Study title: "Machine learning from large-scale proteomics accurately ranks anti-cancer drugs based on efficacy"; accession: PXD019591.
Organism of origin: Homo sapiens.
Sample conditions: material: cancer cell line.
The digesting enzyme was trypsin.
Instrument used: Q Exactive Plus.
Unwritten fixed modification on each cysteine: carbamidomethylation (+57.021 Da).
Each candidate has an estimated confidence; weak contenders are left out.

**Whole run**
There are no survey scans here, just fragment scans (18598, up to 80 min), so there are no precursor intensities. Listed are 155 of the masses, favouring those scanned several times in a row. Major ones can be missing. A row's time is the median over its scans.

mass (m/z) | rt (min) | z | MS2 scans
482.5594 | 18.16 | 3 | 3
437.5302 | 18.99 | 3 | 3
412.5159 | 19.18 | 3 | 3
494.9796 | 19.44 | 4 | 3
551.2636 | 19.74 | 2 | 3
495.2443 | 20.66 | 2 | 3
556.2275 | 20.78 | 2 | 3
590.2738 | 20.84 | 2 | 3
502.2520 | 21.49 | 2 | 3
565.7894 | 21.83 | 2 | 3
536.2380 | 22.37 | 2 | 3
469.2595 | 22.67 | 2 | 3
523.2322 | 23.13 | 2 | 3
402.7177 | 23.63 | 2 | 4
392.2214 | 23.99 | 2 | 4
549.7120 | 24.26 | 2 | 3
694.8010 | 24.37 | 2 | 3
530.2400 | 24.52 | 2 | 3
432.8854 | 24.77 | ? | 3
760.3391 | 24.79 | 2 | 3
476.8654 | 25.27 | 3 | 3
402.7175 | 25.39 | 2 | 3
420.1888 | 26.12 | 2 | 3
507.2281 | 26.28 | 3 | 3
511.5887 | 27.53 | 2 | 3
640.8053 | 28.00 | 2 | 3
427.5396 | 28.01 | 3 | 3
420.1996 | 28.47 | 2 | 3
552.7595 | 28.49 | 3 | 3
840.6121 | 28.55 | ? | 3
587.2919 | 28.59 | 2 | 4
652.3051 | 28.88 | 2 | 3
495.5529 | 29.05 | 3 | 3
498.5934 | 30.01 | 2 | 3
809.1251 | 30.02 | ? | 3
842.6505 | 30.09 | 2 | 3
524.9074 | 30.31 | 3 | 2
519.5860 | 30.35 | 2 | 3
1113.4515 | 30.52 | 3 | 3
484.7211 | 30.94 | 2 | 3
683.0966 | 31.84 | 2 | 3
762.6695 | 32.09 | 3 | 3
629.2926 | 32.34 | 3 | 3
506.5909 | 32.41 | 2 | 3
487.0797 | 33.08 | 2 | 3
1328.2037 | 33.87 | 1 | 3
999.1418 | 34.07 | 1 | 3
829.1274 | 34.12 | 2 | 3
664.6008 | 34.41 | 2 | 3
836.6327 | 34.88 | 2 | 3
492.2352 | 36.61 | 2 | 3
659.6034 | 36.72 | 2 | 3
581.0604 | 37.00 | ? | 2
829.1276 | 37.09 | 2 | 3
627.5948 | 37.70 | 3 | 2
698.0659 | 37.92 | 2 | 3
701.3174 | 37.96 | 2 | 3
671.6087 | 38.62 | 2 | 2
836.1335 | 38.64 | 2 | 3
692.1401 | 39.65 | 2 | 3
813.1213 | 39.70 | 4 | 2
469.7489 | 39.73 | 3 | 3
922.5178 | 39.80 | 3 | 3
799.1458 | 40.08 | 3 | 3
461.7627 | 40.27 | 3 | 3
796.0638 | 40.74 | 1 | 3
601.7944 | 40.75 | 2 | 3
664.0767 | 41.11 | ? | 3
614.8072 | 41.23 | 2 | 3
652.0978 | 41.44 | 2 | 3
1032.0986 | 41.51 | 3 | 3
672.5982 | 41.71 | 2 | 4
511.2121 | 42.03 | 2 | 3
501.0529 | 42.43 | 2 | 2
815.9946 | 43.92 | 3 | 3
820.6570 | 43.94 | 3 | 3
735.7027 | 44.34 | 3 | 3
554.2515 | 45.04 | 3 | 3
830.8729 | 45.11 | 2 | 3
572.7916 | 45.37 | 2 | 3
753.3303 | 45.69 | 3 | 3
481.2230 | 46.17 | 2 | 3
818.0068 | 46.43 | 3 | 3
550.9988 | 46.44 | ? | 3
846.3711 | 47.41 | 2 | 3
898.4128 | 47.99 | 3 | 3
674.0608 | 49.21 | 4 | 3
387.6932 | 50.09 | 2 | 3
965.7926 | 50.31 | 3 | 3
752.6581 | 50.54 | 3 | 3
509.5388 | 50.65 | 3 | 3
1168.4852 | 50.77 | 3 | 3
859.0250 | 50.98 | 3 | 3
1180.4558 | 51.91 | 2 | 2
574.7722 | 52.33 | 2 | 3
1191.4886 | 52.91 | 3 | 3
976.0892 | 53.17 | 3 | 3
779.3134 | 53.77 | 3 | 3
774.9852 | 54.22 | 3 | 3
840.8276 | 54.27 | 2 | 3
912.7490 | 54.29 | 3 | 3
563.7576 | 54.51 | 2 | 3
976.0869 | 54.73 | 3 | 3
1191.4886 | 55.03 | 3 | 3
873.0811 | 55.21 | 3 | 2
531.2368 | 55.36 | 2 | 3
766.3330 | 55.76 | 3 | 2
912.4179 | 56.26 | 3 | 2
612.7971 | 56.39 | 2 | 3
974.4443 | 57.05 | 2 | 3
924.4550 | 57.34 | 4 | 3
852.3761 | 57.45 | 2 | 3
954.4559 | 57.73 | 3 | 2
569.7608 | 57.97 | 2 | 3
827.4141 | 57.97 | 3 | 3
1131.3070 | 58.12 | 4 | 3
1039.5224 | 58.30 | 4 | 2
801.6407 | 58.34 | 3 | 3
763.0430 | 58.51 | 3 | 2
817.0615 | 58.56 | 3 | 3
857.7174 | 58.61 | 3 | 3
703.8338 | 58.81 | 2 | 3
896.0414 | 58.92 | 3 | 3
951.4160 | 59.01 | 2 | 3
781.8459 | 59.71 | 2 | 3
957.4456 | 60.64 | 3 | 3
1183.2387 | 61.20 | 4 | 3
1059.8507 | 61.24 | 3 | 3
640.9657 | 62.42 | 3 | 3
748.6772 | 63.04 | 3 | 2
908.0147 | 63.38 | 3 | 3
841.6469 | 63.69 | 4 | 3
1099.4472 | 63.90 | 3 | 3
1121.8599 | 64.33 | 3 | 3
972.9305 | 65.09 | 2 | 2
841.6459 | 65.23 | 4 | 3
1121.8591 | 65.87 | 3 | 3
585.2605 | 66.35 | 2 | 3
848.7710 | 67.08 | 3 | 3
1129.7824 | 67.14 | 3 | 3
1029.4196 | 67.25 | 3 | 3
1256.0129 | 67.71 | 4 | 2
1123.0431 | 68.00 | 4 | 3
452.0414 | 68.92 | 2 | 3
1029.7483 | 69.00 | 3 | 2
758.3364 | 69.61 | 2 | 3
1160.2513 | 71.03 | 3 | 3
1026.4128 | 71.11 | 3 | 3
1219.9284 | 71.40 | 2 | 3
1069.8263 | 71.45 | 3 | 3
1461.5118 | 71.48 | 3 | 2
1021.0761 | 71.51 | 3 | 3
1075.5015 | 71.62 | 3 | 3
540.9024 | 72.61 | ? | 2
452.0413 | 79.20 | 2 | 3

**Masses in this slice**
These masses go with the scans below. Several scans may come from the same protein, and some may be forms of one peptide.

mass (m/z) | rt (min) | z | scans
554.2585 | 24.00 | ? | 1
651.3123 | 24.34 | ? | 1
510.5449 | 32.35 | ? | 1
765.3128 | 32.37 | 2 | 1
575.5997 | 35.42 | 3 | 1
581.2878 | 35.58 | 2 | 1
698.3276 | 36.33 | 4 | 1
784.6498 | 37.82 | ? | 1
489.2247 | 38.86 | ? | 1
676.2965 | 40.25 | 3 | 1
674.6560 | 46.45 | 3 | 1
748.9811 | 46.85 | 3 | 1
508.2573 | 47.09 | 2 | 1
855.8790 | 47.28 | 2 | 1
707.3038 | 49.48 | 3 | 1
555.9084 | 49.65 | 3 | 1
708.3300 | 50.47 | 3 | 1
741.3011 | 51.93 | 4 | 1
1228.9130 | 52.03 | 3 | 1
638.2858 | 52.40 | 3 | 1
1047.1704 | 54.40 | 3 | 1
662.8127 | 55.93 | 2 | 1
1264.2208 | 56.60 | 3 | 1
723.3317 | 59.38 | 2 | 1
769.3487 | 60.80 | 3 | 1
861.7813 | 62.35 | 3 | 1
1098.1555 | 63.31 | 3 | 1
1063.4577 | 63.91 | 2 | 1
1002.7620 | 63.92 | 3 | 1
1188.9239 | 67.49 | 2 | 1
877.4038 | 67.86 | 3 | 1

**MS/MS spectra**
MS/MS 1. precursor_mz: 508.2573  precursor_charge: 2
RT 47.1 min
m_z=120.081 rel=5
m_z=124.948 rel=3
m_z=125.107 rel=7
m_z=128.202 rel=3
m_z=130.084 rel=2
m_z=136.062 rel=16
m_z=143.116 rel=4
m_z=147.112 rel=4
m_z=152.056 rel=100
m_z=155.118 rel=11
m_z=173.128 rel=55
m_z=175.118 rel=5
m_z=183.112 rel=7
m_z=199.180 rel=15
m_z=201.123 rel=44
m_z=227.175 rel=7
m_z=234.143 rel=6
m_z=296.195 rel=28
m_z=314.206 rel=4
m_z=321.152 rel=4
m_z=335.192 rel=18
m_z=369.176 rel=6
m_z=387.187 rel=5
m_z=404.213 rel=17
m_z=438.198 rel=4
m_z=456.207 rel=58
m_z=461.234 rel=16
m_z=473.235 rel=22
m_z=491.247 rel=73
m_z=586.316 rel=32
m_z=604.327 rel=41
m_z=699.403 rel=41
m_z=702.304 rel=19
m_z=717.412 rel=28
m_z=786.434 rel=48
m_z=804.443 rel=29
Candidates: {"LSLLSS[+79.9663]TSK": 0.85, "LSLLS[+79.9663]STSK": 0.10}
Source protein: Transcription factor AP-2-delta (TFAP2D, Q7Z6R9) (or a close relative)
Assigned peaks for the first candidate: y1-NH3 at 130.08 | y1 at 147.11 | a2 at 173.13 | b2-H2O at 183.11 | internal LL-CO at 199.18 | b2 at 201.12 | internal LL at 227.18 | y2 at 234.14 | b3-H2O at 296.20 | b3 at 314.21 | y3 at 335.19 | y4-H3PO4 at 404.21 | y5-H3PO4 at 491.25 | y6-H3PO4 at 604.33 | y6 at 702.30 | y7-H3PO4 at 717.41 | y8-H3PO4 at 804.44

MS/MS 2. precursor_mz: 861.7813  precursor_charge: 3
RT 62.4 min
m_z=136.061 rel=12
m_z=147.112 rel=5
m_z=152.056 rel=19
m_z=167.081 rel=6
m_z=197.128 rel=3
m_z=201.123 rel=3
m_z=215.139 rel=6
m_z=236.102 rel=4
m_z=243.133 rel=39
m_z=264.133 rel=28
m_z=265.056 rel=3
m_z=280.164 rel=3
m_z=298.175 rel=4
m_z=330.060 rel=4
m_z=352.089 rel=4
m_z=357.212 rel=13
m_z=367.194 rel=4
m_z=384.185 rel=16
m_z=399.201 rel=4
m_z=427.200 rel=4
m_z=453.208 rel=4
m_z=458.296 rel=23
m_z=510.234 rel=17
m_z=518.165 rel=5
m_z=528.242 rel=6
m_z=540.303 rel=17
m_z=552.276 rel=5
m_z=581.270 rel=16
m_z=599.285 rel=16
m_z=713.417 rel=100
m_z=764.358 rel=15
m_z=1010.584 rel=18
Candidates: {"IEIPVTPTGQSVPSS[+79.9663]PSIPGTPTLK": 0.55, "IEIPVTPTGQS[+79.9663]VPSSPSIPGTPTLK": 0.15, "IEIPVT[+79.9663]PTGQSVPSSPSIPGTPTLK": 0.10, "IEIPVTPTGQSVPS[+79.9663]SPSIPGTPTLK": 0.05}
Source protein: mRNA (2'-O-methyladenosine-N(6)-)-methyltransferase (PCIF1, Q9H4Z3)
Assigned peaks for the first candidate: y1 at 147.11 | internal PV at 197.13 | internal VT at 201.12 | a2 at 215.14 | b2 at 243.13 | internal S[+79.9663]P at 265.06 | internal PVT-H2O at 280.16 | internal PVT at 298.18 | internal PSS[+79.9663] at 352.09 | y7²⁺ at 357.21 | internal PTGQ at 384.19 | y4 at 458.30 | y11-H3PO4²⁺ at 540.30 | y7 at 713.42 | y10 at 1010.58

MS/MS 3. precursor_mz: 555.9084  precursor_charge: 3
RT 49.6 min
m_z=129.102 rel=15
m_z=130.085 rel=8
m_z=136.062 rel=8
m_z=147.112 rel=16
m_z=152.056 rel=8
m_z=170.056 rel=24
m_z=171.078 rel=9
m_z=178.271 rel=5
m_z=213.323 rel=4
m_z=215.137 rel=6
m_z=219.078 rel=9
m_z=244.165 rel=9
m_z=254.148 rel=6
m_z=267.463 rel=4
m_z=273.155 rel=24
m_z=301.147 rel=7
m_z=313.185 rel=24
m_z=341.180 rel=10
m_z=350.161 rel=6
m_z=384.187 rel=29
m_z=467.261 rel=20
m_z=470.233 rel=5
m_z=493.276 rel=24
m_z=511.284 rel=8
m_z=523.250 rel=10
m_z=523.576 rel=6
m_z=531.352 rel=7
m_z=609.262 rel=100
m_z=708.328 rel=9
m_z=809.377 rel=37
Candidates: unknown

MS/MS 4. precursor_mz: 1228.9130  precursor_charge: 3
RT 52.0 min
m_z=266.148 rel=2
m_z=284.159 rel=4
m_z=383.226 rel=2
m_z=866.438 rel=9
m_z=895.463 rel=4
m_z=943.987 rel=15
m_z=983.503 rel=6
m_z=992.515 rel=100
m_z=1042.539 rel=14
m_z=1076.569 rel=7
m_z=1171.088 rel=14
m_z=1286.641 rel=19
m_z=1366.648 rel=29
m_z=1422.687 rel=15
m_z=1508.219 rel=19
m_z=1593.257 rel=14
Candidates: {"ITS[+79.9663]VSTGNLCTEEQTPPPRPEAYPIPTQTYTR": 0.30, "ITSVS[+79.9663]TGNLCTEEQTPPPRPEAYPIPTQTYTR": 0.25, "ITSVST[+79.9663]GNLCTEEQTPPPRPEAYPIPTQTYTR": 0.15, "IT[+79.9663]SVSTGNLCTEEQTPPPRPEAYPIPTQTYTR": 0.15}
Source protein: Afadin (AFDN, P55196)
Assigned peaks for the first candidate: b3-H3PO4 at 284.16 | b4-H3PO4 at 383.23 | y7 at 866.44 | y15²⁺ at 895.46 | y16²⁺ at 943.99 | y17-H2O²⁺ at 983.50 | y17²⁺ at 992.52 | y9 at 1076.57 | y22²⁺ at 1286.64 | y23²⁺ at 1366.65 | y12-NH3 at 1422.69

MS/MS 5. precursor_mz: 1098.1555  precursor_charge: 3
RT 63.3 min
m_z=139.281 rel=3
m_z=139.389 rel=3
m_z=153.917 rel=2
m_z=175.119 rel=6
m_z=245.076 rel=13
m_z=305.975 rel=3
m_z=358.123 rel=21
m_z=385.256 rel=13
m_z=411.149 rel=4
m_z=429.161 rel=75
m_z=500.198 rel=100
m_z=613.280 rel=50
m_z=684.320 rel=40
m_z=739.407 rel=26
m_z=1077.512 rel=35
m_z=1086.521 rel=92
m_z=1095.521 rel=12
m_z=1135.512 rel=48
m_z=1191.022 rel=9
Candidates: {"[+42.0106]-ADEAALALQPGGSPSAAGADREAAS[+79.9663]S[+79.9663]PAGEPLR": 0.75, "[+42.0106]-ADEAALALQPGGS[+79.9663]PS[+79.9663]AAGADREAASSPAGEPLR": 0.10}
Source protein: NAD-dependent protein deacetylase sirtuin-1 (SIRT1, Q96EB6)
Assigned peaks for the first candidate: y1 at 175.12 | internal DE at 245.08 | b3 at 358.12 | y3 at 385.26 | b4-H2O at 411.15 | b4 at 429.16 | b5 at 500.20 | b6 at 613.28 | b7 at 684.32 | y7 at 739.41 | y24-H3PO4²⁺ at 1135.51

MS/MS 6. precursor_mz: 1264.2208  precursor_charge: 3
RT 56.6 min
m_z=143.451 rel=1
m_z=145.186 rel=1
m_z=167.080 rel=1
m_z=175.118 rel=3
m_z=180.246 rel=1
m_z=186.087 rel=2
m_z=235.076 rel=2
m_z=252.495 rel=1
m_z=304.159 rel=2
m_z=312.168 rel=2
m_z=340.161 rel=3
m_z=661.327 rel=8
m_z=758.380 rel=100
Candidates: {"GQPGNAYDGAGQPSAAYLSM[+15.9949]SQGAVANANST[+79.9663]PPPYER": 0.20, "GQPGNAYDGAGQPSAAYLSM[+15.9949]SQGAVANANS[+79.9663]TPPPYER": 0.15, "GQPGNAY[+79.9663]DGAGQPSAAYLSM[+15.9949]SQGAVANANSTPPPYER": 0.05, "GQPGNAYDGAGQPSAAY[+79.9663]LSM[+15.9949]SQGAVANANSTPPPYER": 0.05}
Source protein: RNA-binding protein 14 (RBM14, Q96PK6), if the peptide is right
Assigned peaks for the first candidate: y1 at 175.12 | b2 at 186.09 | internal SM[+15.9949] at 235.08 | y2 at 304.16 | b4 at 340.16 | y5 at 661.33 | y6 at 758.38

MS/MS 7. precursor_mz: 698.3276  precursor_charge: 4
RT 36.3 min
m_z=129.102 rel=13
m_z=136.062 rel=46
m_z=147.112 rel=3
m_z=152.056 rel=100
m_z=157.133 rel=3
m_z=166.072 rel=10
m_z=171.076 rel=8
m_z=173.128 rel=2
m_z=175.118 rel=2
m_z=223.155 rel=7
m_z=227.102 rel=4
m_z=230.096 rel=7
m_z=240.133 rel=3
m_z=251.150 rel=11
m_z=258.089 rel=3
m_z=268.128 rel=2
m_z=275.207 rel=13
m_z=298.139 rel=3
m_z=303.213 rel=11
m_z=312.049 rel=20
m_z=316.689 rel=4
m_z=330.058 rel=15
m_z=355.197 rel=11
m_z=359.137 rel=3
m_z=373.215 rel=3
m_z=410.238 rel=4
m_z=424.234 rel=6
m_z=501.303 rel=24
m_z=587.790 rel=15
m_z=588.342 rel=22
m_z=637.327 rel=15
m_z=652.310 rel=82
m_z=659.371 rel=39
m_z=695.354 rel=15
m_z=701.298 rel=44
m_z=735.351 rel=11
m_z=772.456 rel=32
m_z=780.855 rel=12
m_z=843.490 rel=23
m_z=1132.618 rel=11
Candidates: {"HIKEEPLS[+79.9663]EEEPCTSTAIASPEKK": 0.99}
Source protein: Nucleolar protein 58 (NOP58, Q9Y2X3)
Assigned peaks: y1-H2O at 129.10 | y1 at 147.11 | a2 at 223.16 | internal EP at 227.10 | internal PC-CO at 230.10 | b2 at 251.15 | internal PC at 258.09 | y2 at 275.21 | internal PEK at 355.20 | internal PCT at 359.14 | b7²⁺ at 424.23 | y4 at 501.30 | b10-H3PO4²⁺ at 587.79 | b5 at 637.33 | b11-H3PO4²⁺ at 652.31 | y6 at 659.37 | y13²⁺ at 695.35 | b11²⁺ at 701.30 | y7 at 772.46 | b13-H3PO4²⁺ at 780.86 | y8 at 843.49 | y11 at 1132.62

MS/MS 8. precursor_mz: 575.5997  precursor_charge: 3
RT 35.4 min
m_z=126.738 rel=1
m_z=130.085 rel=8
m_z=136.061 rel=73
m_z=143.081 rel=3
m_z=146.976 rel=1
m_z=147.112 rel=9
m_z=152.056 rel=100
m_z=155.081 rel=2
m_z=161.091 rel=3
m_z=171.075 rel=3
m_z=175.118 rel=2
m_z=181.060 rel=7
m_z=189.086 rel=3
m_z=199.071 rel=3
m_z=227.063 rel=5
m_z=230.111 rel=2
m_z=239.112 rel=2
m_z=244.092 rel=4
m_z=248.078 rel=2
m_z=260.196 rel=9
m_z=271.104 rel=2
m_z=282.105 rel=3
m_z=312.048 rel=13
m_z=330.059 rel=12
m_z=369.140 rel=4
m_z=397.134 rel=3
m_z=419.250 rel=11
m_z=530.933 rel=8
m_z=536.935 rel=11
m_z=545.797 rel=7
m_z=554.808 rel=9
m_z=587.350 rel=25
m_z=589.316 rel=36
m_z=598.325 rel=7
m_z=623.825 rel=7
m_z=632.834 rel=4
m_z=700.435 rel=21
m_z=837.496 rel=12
Candidates: {"QDTSSS[+79.9663]TTHLAQQLK": 0.65, "QDTSSST[+79.9663]THLAQQLK": 0.20, "QDTSS[+79.9663]STTHLAQQLK": 0.10}
Source protein: Anillin (ANLN, Q9NQW6)
Assigned peaks for the first candidate: y1-NH3 at 130.09 | y1 at 147.11 | b2-NH3 at 227.06 | b2 at 244.09 | y2 at 260.20 | y7²⁺ at 419.25 | y10-H3PO4²⁺ at 554.81 | y5 at 587.35 | y11-H3PO4²⁺ at 598.33 | y6 at 700.44 | y7 at 837.50

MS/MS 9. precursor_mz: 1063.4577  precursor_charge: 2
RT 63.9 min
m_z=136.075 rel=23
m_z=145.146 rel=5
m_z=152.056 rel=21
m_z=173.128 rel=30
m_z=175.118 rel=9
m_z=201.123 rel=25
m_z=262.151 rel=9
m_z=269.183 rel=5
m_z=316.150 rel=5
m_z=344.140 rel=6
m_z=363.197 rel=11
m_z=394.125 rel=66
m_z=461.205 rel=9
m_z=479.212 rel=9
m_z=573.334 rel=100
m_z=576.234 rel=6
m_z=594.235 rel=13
Candidates: {"SIYDDISS[+79.9663]PGLGST[+79.9663]PLTSR": 0.40, "SIYDDISS[+79.9663]PGLGS[+79.9663]TPLTSR": 0.15, "SIYDDIS[+79.9663]SPGLGST[+79.9663]PLTSR": 0.15, "SIYDDIS[+79.9663]S[+79.9663]PGLGSTPLTSR": 0.10}
Source protein: Nucleoporin NUP35 (NUP35, Q8NFH5), if the peptide is right
Assigned peaks for the first candidate: immonium Y at 136.08 | a2 at 173.13 | y1 at 175.12 | b2 at 201.12 | y2 at 262.15 | internal DIS at 316.15 | y3 at 363.20 | internal YDD at 394.13 | b4-H2O at 461.21 | b4 at 479.21 | y5 at 573.33 | b5-H2O at 576.23 | b5 at 594.24

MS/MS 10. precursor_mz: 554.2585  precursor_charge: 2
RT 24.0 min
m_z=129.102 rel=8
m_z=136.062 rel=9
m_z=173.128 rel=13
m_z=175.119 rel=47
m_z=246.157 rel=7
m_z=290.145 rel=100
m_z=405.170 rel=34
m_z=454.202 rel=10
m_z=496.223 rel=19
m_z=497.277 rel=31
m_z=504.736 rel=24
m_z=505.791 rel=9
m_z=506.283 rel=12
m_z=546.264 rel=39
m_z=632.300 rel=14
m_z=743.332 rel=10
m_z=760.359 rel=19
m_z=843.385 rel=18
Candidates: {"[-17.0265]-QLLLT[+79.9663]ADDR": 0.95}
Source protein: Fructose-bisphosphate aldolase A (ALDOA, P04075)
Assigned peaks: y1 at 175.12 | y2 at 290.15 | y3 at 405.17 | b5 at 632.30

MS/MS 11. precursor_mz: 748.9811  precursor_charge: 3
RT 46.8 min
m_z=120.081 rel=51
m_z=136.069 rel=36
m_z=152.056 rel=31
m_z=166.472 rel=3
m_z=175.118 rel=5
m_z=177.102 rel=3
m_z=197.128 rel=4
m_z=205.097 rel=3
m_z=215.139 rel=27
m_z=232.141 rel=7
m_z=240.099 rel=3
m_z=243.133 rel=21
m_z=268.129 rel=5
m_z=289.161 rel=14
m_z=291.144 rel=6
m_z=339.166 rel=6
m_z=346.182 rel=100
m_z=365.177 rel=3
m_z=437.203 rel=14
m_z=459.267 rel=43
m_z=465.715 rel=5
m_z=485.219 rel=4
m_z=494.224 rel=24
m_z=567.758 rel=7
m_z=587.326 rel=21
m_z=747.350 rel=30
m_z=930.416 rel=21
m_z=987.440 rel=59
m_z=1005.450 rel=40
Candidates: {"LETGEGIETQKGEDGDS[+79.9663]EGGR with an M+1 precursor": 0.15, "QVQEVSSDGGCEAALGT[+79.9663]HYR with an M+1 precursor": 0.15, "QVQEVS[+79.9663]SDGGCEAALGTHYR with an M+1 precursor": 0.10, "QVQEVSS[+79.9663]DGGCEAALGTHYR with an M+1 precursor": 0.05}
Assigned peaks for the first candidate: y1 at 175.12 | a2 at 215.14 | y2 at 232.14 | b2 at 243.13 | y3 at 289.16

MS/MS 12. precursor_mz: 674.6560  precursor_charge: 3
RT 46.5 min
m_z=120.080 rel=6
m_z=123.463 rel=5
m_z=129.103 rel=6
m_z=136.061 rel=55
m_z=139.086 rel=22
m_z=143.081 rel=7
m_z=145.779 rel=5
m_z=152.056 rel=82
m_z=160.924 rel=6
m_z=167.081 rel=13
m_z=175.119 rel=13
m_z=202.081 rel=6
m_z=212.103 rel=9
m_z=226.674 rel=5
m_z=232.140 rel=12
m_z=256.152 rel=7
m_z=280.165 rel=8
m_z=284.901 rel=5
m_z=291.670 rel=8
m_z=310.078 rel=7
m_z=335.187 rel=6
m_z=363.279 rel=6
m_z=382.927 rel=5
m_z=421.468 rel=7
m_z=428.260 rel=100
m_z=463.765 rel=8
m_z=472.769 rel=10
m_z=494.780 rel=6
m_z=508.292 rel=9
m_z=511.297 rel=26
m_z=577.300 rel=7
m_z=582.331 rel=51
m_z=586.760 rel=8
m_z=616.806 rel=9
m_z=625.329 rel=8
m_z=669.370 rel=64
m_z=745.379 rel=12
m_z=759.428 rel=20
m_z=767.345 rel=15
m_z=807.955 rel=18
Candidates: {"AAS[+79.9663]PPRPLLSNASAT[+79.9663]PVGR": 0.99}
Source protein: Anillin (ANLN, Q9NQW6)
Assigned peaks: b2 at 143.08 | y1 at 175.12 | internal SN at 202.08 | b3-H3PO4 at 212.10 | y2 at 232.14 | y5-H3PO4²⁺ at 256.15 | y6-H3PO4²⁺ at 291.67 | b3 at 310.08 | y7-H3PO4²⁺ at 335.19 | y4 at 428.26 | y5-H3PO4 at 511.30 | y6-H3PO4 at 582.33 | y7-H3PO4 at 669.37 | y15-H3PO4²⁺ at 759.43 | y7 at 767.35 | y16-H3PO4²⁺ at 807.96

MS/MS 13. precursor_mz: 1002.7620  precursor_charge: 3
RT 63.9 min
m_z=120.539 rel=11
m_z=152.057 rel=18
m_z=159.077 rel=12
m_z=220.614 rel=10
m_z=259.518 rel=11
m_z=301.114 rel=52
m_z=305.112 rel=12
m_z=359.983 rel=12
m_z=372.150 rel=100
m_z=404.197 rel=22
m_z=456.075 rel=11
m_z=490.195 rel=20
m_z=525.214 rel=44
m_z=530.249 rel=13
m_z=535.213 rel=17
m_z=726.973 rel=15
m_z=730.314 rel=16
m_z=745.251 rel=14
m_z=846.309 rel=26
Candidates: {"DANAYPQTVNEDICVEELVTSSS[+79.9663]PCK": 0.45, "DANAYPQTVNEDICVEELVTSS[+79.9663]SPCK": 0.10, "DANAYPQTVNEDICVEELVTS[+79.9663]SSPCK": 0.05}
Source protein: Breast cancer type 2 susceptibility protein (BRCA2, P51587), if the peptide is right
Assigned peaks for the first candidate: a2 at 159.08 | b3 at 301.11 | b4 at 372.15 | y3 at 404.20 | b5 at 535.21 | y6 at 745.25 | y7 at 846.31

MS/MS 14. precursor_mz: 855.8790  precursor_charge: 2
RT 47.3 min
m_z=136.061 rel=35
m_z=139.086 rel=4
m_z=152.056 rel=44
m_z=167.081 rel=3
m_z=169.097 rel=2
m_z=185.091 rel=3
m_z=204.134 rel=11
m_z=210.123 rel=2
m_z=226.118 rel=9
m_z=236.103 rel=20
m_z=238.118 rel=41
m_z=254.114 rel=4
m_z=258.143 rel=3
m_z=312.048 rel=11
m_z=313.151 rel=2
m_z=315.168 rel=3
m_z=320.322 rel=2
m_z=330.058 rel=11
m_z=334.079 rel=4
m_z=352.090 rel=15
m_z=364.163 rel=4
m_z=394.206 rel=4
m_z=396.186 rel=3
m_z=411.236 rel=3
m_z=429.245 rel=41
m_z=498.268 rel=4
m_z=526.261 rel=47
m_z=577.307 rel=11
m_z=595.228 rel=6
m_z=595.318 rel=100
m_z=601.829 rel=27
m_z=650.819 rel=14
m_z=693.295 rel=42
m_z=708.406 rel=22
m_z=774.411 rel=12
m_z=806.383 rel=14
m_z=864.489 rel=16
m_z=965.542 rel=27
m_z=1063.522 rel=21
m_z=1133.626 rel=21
Candidates: {"GAPSS[+79.9663]PATGVLPS[+79.9663]PQGK": 0.99}
Source protein: Nucleoporin NUP188 (NUP188, Q5SRE5)
Assigned peaks: internal PS-H2O at 167.08 | internal AP at 169.10 | internal PS at 185.09 | y2 at 204.13 | b3 at 226.12 | internal TGV at 258.14 | b4 at 313.15 | y3-NH3 at 315.17 | internal PSS[+79.9663]-H2O at 334.08 | internal PSS[+79.9663] at 352.09 | y4-H2O at 411.24 | y4 at 429.25 | y5-H3PO4 at 498.27 | y6-H3PO4 at 595.32 | y13-H3PO4²⁺ at 650.82 | y6 at 693.30 | y7-H3PO4 at 708.41 | y7 at 806.38 | y9-H3PO4 at 864.49 | y10-H3PO4 at 965.54 | y10 at 1063.52 | y12-H3PO4 at 1133.63

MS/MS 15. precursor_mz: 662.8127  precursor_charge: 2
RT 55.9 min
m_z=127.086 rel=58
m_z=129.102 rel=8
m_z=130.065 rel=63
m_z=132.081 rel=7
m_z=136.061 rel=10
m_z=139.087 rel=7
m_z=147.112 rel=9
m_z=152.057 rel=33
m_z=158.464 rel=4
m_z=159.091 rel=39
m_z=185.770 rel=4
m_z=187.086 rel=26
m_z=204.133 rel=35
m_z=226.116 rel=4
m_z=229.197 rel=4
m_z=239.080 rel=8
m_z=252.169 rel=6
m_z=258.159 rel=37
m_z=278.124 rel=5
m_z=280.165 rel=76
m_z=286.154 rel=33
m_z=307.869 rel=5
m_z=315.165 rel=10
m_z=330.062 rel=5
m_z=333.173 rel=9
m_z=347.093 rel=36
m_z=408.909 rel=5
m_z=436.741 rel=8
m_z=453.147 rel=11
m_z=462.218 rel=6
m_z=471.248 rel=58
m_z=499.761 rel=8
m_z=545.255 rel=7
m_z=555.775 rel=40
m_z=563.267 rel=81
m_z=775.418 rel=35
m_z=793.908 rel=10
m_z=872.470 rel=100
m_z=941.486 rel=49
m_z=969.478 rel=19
Candidates: {"VWS[+79.9663]PLVTEEGK": 0.99}
Source protein: PDZ and LIM domain protein 1 (PDLIM1, O00151)
Assigned peaks: y1-H2O at 129.10 | y1 at 147.11 | immonium W at 159.09 | y2 at 204.13 | a2 at 258.16 | b2 at 286.15 | y3-H2O at 315.17 | y3 at 333.17 | y8²⁺ at 436.74 | b3 at 453.15 | y4 at 462.22 | y9-H3PO4²⁺ at 471.25 | y5-H2O at 545.26 | y5 at 563.27 | y7 at 775.42 | y8 at 872.47 | y9-H3PO4 at 941.49

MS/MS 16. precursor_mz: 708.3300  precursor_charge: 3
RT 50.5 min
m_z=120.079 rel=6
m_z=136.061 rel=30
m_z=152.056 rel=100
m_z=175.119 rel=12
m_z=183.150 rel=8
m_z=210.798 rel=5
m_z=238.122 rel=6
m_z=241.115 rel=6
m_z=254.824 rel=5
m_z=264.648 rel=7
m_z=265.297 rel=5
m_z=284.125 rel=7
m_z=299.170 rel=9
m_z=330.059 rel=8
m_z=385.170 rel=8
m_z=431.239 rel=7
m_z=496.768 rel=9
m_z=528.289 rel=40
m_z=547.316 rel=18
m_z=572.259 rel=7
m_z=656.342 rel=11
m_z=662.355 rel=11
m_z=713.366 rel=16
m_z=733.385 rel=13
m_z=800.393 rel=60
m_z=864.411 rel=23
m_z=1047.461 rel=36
Candidates: {"S[+79.9663]SIDSQASLSGPLSGGAPGAGAR": 0.30, "SS[+79.9663]IDSQASLSGPLSGGAPGAGAR": 0.25, "SSIDSQASLS[+79.9663]GPLSGGAPGAGAR": 0.10, "SSIDSQAS[+79.9663]LSGPLSGGAPGAGAR": 0.10}
Source protein: Coiled-coil domain-containing protein 85C (CCDC85C, A6NKD9), if the peptide is right
Assigned peaks for the first candidate: y1 at 175.12 | y6²⁺ at 264.65 | b4-H3PO4 at 385.17 | y5 at 431.24 | y12-H2O²⁺ at 496.77 | y6 at 528.29 | y8 at 656.34 | y9 at 713.37 | y10 at 800.39

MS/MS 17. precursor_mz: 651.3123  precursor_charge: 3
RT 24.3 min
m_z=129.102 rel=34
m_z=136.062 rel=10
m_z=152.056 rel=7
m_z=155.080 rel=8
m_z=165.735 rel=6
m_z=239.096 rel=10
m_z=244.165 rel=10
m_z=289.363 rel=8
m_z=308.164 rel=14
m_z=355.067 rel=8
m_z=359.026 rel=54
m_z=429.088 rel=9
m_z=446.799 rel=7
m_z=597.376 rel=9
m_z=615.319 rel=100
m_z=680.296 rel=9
Candidates: {"KATEGQGS[+79.9663]EQKIPGATNR": 0.35, "KAT[+79.9663]EGQGSEQKIPGATNR": 0.20}
Source protein: Antithrombin-III (SERPINC1, P41361, Bos taurus), a common contaminant, if the peptide is right
Assigned peaks for the first candidate: b6²⁺ at 308.16 | b6 at 615.32

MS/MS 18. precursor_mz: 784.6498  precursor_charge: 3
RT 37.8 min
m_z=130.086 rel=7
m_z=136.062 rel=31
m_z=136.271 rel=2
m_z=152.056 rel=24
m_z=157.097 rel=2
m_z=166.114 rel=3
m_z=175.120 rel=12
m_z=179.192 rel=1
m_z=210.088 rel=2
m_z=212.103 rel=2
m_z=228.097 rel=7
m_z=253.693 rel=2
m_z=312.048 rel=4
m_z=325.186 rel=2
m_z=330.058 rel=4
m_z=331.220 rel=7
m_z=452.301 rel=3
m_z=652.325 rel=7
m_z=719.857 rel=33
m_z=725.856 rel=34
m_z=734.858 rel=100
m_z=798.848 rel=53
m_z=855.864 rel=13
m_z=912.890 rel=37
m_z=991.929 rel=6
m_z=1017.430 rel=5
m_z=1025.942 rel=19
Candidates: {"TTS[+79.9663]SANNPNLMYQDECDRR": 0.45, "T[+79.9663]TSSANNPNLMYQDECDRR": 0.25, "TT[+79.9663]SSANNPNLMYQDECDRR": 0.20}
Source protein: Probable ATP-dependent RNA helicase DDX17 (DDX17, Q92841)
Assigned peaks for the first candidate: y2²⁺ at 166.11 | y1 at 175.12 | internal PNL at 325.19 | y2 at 331.22 | y12²⁺ at 798.85 | y13²⁺ at 855.86 | y14²⁺ at 912.89 | y16²⁺ at 991.93

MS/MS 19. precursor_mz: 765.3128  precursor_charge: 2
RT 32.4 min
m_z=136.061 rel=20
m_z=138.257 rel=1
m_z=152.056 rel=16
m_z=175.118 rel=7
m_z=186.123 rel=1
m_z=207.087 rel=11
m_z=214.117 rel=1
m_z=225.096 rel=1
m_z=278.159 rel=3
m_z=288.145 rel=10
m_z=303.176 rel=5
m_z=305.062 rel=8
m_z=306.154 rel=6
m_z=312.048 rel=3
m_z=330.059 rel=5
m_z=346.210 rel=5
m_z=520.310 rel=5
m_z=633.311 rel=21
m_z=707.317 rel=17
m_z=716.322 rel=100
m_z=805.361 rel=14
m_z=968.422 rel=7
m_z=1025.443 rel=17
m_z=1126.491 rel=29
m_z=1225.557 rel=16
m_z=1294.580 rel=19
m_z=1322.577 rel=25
Candidates: {"HS[+79.9663]VTGYGDCAVGAR": 0.99}
Source protein: LIM domain-containing protein ajuba (AJUBA, Q96IF1)
Assigned peaks: y1 at 175.12 | b2-H3PO4 at 207.09 | y3 at 303.18 | b2 at 305.06 | b3-H3PO4 at 306.15 | y6 at 633.31 | precursor-H3PO4²⁺ at 716.32 | y8 at 805.36 | y9 at 968.42 | y10 at 1025.44 | y11 at 1126.49 | y12 at 1225.56 | y13-H3PO4 at 1294.58

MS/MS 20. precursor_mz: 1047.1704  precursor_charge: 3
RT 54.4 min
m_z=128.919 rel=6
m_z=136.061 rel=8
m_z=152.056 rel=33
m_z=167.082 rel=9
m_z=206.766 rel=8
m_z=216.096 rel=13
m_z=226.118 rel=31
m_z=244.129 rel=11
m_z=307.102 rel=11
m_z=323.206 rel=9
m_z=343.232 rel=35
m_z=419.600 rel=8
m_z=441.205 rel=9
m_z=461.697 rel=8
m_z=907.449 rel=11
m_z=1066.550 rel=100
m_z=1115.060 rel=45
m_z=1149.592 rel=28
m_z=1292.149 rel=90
Candidates: {"GSVSQPSTPS[+79.9663]PPKPTGIFQTSANSSFEPVK": 0.50}
Source protein: Protein transport protein Sec16A (SEC16A, O15027), if the peptide is right
Assigned peaks: internal SQ at 216.10 | b3-H2O at 226.12 | b3 at 244.13 | internal PPK at 323.21 | y3 at 343.23 | b5-H2O at 441.21 | y8 at 907.45 | y20²⁺ at 1066.55 | y22-H3PO4²⁺ at 1149.59 | y25-H3PO4²⁺ at 1292.15

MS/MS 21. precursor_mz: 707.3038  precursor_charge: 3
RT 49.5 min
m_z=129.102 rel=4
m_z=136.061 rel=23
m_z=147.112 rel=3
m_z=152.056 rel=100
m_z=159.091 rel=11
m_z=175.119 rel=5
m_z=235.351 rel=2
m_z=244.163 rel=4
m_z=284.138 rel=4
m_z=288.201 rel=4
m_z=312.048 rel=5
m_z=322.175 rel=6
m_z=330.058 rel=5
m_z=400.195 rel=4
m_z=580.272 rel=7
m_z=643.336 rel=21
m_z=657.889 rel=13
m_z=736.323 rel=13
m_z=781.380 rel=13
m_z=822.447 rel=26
Candidates: {"EAEHLSSPWGESS[+79.9663]PEELR": 0.45, "EAEHLSS[+79.9663]PWGESSPEELR": 0.25, "EAEHLSSPWGES[+79.9663]SPEELR": 0.15, "EAEHLS[+79.9663]SPWGESSPEELR": 0.05}
Source protein: GATOR2 complex protein WDR59 (WDR59, Q6PJI9)
Assigned peaks for the first candidate: immonium W at 159.09 | y1 at 175.12 | y2 at 288.20 | y5²⁺ at 322.18 | y7-H3PO4²⁺ at 400.20 | b5 at 580.27 | y5 at 643.34 | b7-H2O at 736.32

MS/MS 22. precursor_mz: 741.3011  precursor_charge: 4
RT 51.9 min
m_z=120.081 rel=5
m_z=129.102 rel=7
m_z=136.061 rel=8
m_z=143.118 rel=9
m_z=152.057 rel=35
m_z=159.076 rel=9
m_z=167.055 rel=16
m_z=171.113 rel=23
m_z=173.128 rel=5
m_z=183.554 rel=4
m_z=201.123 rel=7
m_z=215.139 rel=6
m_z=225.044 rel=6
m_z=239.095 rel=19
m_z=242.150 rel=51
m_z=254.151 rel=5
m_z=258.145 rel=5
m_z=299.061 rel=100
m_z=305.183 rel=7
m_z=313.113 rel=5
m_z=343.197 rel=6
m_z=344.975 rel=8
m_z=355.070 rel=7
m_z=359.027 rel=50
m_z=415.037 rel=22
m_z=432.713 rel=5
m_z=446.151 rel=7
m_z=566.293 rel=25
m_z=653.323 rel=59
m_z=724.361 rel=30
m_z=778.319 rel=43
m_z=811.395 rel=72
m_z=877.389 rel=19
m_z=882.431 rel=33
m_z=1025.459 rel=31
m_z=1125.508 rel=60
Candidates: {"DSQDAS[+79.9663]AEQSDHDDEVASLASASGGFGTK": 0.35, "DSQDASAEQSDHDDEVAS[+79.9663]LASASGGFGTK": 0.25, "DSQDASAEQS[+79.9663]DHDDEVASLASASGGFGTK": 0.25}
Source protein: Enhancer of mRNA-decapping protein 4 (EDC4, Q6P2E9)
Assigned peaks for the first candidate: immonium F at 120.08 | y1-H2O at 129.10 | internal VAS at 258.15 | y3 at 305.18 | b3-H2O at 313.11 | internal ASLA at 343.20 | y10-H2O²⁺ at 432.71 | b4 at 446.15 | y6 at 566.29 | y7 at 653.32 | y8 at 724.36 | y9 at 811.40 | y10 at 882.43
Probably co-isolated: GLAITFVSDENDAK [z=2] - b2 at 171.11 | b3 at 242.15 | y7 at 778.32 | y8 at 877.39 | y10 at 1125.51

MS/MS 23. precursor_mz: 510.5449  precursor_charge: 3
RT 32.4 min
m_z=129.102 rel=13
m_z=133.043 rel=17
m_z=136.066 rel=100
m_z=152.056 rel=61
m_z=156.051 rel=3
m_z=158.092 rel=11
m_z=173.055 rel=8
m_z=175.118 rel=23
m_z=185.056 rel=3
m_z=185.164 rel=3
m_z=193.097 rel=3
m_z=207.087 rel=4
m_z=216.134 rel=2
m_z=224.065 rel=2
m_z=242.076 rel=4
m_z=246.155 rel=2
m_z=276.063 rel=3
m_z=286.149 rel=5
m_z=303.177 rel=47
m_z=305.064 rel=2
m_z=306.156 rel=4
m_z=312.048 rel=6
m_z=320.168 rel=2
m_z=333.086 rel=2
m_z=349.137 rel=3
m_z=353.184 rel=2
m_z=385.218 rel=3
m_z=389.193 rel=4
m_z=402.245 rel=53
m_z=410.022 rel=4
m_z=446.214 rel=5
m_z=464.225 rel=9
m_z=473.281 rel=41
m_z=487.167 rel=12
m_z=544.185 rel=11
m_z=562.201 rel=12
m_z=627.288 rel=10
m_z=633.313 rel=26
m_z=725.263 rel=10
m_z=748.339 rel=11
Same neutral mass as scan 19, in a different charge state and at about the same time. Shared peaks include scan 19's b2, y1, y3 and y6.
Candidates: {"HS[+79.9663]VTGYGDCAVGAR": 0.99}
Source protein: LIM domain-containing protein ajuba (AJUBA, Q96IF1)
Assigned peaks: immonium C(cam) at 133.04 | y1-NH3 at 158.09 | internal GD at 173.06 | y1 at 175.12 | b2-H3PO4 at 207.09 | y2 at 246.16 | internal DC at 276.06 | y3-NH3 at 286.15 | y3 at 303.18 | b2 at 305.06 | b3-H3PO4 at 306.16 | internal GDC at 333.09 | y4-NH3 at 385.22 | y4 at 402.25 | b5-H3PO4 at 464.23 | y5 at 473.28 | b4-H2O at 487.17 | b5-H2O at 544.19 | b5 at 562.20 | b6-H3PO4 at 627.29 | y6 at 633.31 | b6 at 725.26 | y7 at 748.34

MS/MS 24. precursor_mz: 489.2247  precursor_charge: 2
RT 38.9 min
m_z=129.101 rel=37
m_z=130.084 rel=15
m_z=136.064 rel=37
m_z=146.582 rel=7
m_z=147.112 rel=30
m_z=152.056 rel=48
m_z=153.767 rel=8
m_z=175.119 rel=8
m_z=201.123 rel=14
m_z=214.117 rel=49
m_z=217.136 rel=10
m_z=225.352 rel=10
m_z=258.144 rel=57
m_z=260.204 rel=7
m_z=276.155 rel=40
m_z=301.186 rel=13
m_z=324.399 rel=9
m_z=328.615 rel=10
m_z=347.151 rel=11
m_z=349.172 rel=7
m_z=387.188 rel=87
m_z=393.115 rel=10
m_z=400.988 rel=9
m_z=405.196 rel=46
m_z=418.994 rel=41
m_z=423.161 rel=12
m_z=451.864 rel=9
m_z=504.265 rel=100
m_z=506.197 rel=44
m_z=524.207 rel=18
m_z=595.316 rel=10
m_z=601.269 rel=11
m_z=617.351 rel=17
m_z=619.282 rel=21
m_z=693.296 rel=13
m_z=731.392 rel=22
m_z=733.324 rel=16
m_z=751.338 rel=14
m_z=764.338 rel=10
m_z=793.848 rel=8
Candidates: {"KEEGEEEK": 0.90}
Source protein: Cilia- and flagella-associated protein 65 (CFAP65, Q6ZU64)
Assigned peaks: y1-H2O at 129.10 | y1-NH3 at 130.08 | y1 at 147.11 | b2 at 258.14 | y2 at 276.16 | b3 at 387.19 | y3 at 405.20

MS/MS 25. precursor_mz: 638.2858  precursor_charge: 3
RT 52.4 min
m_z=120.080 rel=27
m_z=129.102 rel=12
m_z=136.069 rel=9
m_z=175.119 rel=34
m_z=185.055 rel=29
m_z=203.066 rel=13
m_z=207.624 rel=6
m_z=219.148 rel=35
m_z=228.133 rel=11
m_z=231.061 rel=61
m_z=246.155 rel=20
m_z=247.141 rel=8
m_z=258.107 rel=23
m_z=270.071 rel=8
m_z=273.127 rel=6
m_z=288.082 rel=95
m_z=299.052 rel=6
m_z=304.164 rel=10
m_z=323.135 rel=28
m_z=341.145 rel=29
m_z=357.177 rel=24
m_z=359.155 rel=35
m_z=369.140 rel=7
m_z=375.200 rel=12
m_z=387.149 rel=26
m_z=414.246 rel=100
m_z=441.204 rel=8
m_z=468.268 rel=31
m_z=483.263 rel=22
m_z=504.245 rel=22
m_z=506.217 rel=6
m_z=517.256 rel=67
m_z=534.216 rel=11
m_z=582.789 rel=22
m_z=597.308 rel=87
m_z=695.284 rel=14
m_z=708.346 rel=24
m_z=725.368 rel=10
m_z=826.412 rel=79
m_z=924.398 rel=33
Candidates: {"DDGVFVQEVTQNS[+79.9663]PAAR": 0.99}
Source protein: Neuroblast differentiation-associated protein AHNAK (AHNAK, Q09666)
Assigned peaks: immonium F at 120.08 | y1 at 175.12 | a2 at 203.07 | y4²⁺ at 207.62 | internal VF-CO at 219.15 | internal VQ at 228.13 | b2 at 231.06 | y2 at 246.16 | internal VF at 247.14 | internal QE at 258.11 | b3-H2O at 270.07 | b3 at 288.08 | internal GVF at 304.16 | internal VQE at 357.18 | a4 at 359.16 | b4-H2O at 369.14 | internal FVQ at 375.20 | b4 at 387.15 | y4 at 414.25 | y5-H3PO4 at 483.26 | internal FVQE at 504.25 | b5 at 534.22 | y6-H3PO4 at 597.31 | y6 at 695.28 | y7-H3PO4 at 725.37 | y8-H3PO4 at 826.41 | y8 at 924.40

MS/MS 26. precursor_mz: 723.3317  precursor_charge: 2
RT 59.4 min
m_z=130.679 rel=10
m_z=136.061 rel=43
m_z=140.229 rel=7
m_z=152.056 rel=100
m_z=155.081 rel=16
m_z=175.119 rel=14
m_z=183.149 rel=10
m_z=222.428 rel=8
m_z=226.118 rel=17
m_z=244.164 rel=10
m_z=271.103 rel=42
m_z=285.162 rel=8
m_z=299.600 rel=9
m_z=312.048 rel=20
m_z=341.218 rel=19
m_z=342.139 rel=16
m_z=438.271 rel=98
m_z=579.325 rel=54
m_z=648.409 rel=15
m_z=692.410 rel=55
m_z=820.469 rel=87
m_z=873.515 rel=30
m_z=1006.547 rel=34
Candidates: {"SNS[+79.9663]AWQIYLQR": 0.60, "S[+79.9663]NSAWQIYLQR": 0.35}
Source protein: Misshapen-like kinase 1 (MINK1, Q8N4C8)
Assigned peaks for the first candidate: y1 at 175.12 | b3-H3PO4 at 271.10 | b4-H3PO4 at 342.14 | y4 at 579.33 | y5 at 692.41 | y6 at 820.47 | y7 at 1006.55

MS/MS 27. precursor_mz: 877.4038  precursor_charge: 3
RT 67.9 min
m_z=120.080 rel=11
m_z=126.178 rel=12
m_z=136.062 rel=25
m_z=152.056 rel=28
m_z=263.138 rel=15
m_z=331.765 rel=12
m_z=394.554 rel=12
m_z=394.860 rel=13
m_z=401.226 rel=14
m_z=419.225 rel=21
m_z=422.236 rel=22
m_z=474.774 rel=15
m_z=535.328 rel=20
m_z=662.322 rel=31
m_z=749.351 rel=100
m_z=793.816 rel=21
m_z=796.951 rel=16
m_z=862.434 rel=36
Candidates: {"YVPNMNGYTEAWCLSFNQHLGK with an M+1 precursor": 0.55, "QHETQKCDGSVEKKPDTNENSAK": 0.05}
Source protein: E3 ubiquitin-protein ligase MYCBP2 (MYCBP2, O75592), if the peptide is right
Assigned peaks for the first candidate: immonium F at 120.08 | b2 at 263.14 | y7²⁺ at 422.24

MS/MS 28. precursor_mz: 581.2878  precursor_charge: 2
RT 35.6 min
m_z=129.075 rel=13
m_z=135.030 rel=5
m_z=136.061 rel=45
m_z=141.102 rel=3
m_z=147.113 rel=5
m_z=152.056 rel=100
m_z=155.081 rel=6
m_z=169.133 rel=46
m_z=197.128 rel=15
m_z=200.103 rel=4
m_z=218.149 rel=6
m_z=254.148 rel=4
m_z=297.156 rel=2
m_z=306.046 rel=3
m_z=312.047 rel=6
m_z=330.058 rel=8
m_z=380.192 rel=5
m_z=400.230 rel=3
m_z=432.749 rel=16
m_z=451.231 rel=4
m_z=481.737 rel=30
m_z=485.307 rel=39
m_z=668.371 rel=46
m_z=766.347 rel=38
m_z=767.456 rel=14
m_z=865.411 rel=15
Candidates: {"AGAPVGGS[+79.9663]PGLAK": 0.99}
Source protein: Helicase SRCAP (SRCAP, Q6ZRS2)
Assigned peaks: y1 at 147.11 | internal PG at 155.08 | internal PV-CO at 169.13 | internal PV at 197.13 | b3 at 200.10 | y2 at 218.15 | internal PVG at 254.15 | b4 at 297.16 | y10-H3PO4²⁺ at 432.75 | y10²⁺ at 481.74 | y5 at 485.31 | y8-H3PO4 at 668.37 | y8 at 766.35 | y9 at 865.41

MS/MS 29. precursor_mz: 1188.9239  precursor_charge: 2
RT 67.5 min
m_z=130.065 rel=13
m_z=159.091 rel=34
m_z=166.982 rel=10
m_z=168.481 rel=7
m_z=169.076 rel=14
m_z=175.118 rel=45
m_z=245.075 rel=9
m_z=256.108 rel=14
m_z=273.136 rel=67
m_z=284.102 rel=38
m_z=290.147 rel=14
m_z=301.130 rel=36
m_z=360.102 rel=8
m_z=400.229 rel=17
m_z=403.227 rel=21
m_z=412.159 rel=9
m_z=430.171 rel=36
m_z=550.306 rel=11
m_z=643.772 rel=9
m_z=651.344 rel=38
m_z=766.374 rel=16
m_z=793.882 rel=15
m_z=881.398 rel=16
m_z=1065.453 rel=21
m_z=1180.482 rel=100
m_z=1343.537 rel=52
Candidates: {"NWEDEDFYDS[+79.9663]DDDTFLDR": 0.99}
Source protein: Kanadaptin (SLC4A1AP, Q9BWU0)
Assigned peaks: immonium W at 159.09 | y1 at 175.12 | internal ED at 245.08 | a2 at 273.14 | b2-NH3 at 284.10 | y2 at 290.15 | b2 at 301.13 | internal DED at 360.10 | y3 at 403.23 | b3-H2O at 412.16 | b3 at 430.17 | y4 at 550.31 | y5 at 651.34 | y6 at 766.37 | y7 at 881.40 | y9-H3PO4 at 1065.45 | y10-H3PO4 at 1180.48 | y11-H3PO4 at 1343.54

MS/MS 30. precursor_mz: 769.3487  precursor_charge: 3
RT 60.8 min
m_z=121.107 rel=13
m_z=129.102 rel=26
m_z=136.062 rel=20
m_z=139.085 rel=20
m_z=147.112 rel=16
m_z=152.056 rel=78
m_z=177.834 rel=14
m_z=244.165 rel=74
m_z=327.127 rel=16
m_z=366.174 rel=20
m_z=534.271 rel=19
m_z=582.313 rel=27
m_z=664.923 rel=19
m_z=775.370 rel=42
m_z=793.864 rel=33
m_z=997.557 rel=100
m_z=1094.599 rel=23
Candidates: {"IDHLSSS[+79.9663]APGS[+79.9663]PPDLLESVPK": 0.30, "IDHLS[+79.9663]SSAPGS[+79.9663]PPDLLESVPK": 0.25, "IDHLSS[+79.9663]SAPGS[+79.9663]PPDLLESVPK": 0.25}
Source protein: Roquin-1 (RC3H1, Q5TC82), if the peptide is right
Assigned peaks for the first candidate: y1-H2O at 129.10 | y1 at 147.11 | y2 at 244.17 | b3 at 366.17 | y11-H3PO4²⁺ at 582.31 | y9 at 997.56 | y10 at 1094.60

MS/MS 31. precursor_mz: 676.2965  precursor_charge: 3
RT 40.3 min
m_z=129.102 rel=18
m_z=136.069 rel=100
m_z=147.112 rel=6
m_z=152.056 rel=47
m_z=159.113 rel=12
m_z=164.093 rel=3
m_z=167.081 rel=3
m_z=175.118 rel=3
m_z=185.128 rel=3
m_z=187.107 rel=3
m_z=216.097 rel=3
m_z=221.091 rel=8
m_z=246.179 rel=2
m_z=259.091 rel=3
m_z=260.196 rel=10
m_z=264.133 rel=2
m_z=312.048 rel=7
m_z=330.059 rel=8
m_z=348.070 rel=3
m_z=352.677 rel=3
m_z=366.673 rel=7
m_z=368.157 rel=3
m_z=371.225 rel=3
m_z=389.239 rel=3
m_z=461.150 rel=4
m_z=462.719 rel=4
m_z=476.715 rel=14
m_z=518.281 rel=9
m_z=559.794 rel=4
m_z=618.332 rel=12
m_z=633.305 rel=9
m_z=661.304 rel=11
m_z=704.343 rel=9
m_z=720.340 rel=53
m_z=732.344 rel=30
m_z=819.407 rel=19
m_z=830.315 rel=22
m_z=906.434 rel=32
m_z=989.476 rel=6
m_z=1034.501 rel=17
Candidates: {"SQRYS[+79.9663]GAYGASVSDEELK": 0.90, "S[+79.9663]QRYSGAYGASVSDEELK": 0.05}
Source protein: MICOS complex subunit MIC19 (CHCHD3, Q9NX63)
Assigned peaks for the first candidate: y1-H2O at 129.10 | y1 at 147.11 | internal SV-CO at 159.11 | internal SV at 187.11 | b2 at 216.10 | internal YG at 221.09 | internal EE at 259.09 | y2 at 260.20 | b7-H3PO4²⁺ at 366.67 | y3-H2O at 371.23 | y3 at 389.24 | internal SDEE at 461.15 | b9-H3PO4²⁺ at 476.72 | y4 at 518.28 | y5 at 633.31 | b6-H3PO4 at 661.30 | y6 at 720.34 | b7-H3PO4 at 732.34 | y7 at 819.41 | b7 at 830.32 | y8 at 906.43 | y10 at 1034.50

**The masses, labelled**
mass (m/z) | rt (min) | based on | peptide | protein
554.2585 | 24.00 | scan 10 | [-17.0265]-QLLLT[+79.9663]ADDR | ALDOA
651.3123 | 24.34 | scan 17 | KATEGQGS[+79.9663]EQKIPGATNR (only a guess) | SERPINC1 of Bos taurus, a contaminant, if the peptide is right
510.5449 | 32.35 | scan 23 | HS[+79.9663]VTGYGDCAVGAR | AJUBA
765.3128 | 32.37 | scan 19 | HS[+79.9663]VTGYGDCAVGAR | AJUBA
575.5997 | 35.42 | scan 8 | QDTSSS[+79.9663]TTHLAQQLK (site uncertain) | ANLN
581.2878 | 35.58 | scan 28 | AGAPVGGS[+79.9663]PGLAK | SRCAP
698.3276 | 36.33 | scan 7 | HIKEEPLS[+79.9663]EEEPCTSTAIASPEKK | NOP58
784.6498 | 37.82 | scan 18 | TTS[+79.9663]SANNPNLMYQDECDRR (site uncertain) | DDX17
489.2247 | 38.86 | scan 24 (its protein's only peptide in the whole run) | KEEGEEEK | CFAP65 (rests on one peptide)
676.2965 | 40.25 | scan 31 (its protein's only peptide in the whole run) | SQRYS[+79.9663]GAYGASVSDEELK (site uncertain) | CHCHD3 (rests on one peptide)
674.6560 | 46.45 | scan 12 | AAS[+79.9663]PPRPLLSNASAT[+79.9663]PVGR | ANLN
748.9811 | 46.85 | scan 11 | LETGEGIETQKGEDGDS[+79.9663]EGGR with an M+1 precursor (only a guess) | -
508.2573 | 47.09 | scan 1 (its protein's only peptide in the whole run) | LSLLSS[+79.9663]TSK (site uncertain) | TFAP2D (or a close relative) (rests on one peptide)
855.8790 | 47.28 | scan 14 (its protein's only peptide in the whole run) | GAPSS[+79.9663]PATGVLPS[+79.9663]PQGK | NUP188 (rests on one peptide)
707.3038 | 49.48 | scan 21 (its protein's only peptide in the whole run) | EAEHLSSPWGESS[+79.9663]PEELR (site uncertain) | WDR59 (rests on one peptide)
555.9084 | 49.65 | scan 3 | unassigned | -
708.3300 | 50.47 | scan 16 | S[+79.9663]SIDSQASLSGPLSGGAPGAGAR (only a guess) | CCDC85C, if the peptide is right
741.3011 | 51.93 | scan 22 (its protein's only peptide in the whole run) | DSQDAS[+79.9663]AEQSDHDDEVASLASASGGFGTK (site uncertain) | EDC4 (rests on one peptide)
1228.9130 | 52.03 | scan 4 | ITS[+79.9663]VSTGNLCTEEQTPPPRPEAYPIPTQTYTR (site uncertain) | AFDN
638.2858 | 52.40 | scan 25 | DDGVFVQEVTQNS[+79.9663]PAAR | AHNAK
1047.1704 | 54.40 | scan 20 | GSVSQPSTPS[+79.9663]PPKPTGIFQTSANSSFEPVK (uncertain) | SEC16A, if the peptide is right
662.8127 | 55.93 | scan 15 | VWS[+79.9663]PLVTEEGK | PDLIM1
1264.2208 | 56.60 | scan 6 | GQPGNAYDGAGQPSAAYLSM[+15.9949]SQGAVANANST[+79.9663]PPPYER (only a guess) | RBM14, if the peptide is right
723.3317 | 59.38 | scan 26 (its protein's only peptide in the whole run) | SNS[+79.9663]AWQIYLQR (site uncertain) | MINK1 (rests on one peptide)
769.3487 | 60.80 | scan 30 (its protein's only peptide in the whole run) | IDHLSSS[+79.9663]APGS[+79.9663]PPDLLESVPK (only a guess) | RC3H1, if the peptide is right (rests on one peptide)
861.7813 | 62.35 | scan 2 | IEIPVTPTGQSVPSS[+79.9663]PSIPGTPTLK (site uncertain) | PCIF1
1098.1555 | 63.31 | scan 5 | [+42.0106]-ADEAALALQPGGSPSAAGADREAAS[+79.9663]S[+79.9663]PAGEPLR (site uncertain) | SIRT1
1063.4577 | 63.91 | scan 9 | SIYDDISS[+79.9663]PGLGST[+79.9663]PLTSR (only a guess) | NUP35, if the peptide is right
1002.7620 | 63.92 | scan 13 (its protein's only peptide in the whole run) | DANAYPQTVNEDICVEELVTSSS[+79.9663]PCK (only a guess) | BRCA2, if the peptide is right (rests on one peptide)
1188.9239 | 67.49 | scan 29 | NWEDEDFYDS[+79.9663]DDDTFLDR | SLC4A1AP
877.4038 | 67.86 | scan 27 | YVPNMNGYTEAWCLSFNQHLGK with an M+1 precursor (uncertain) | MYCBP2, if the peptide is right

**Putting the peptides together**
- Scans 8 and 12: 2 peptides of Anillin (ANLN, Q9NQW6). These scans cover residues 180-198 and 414-428 of its 1124 residues.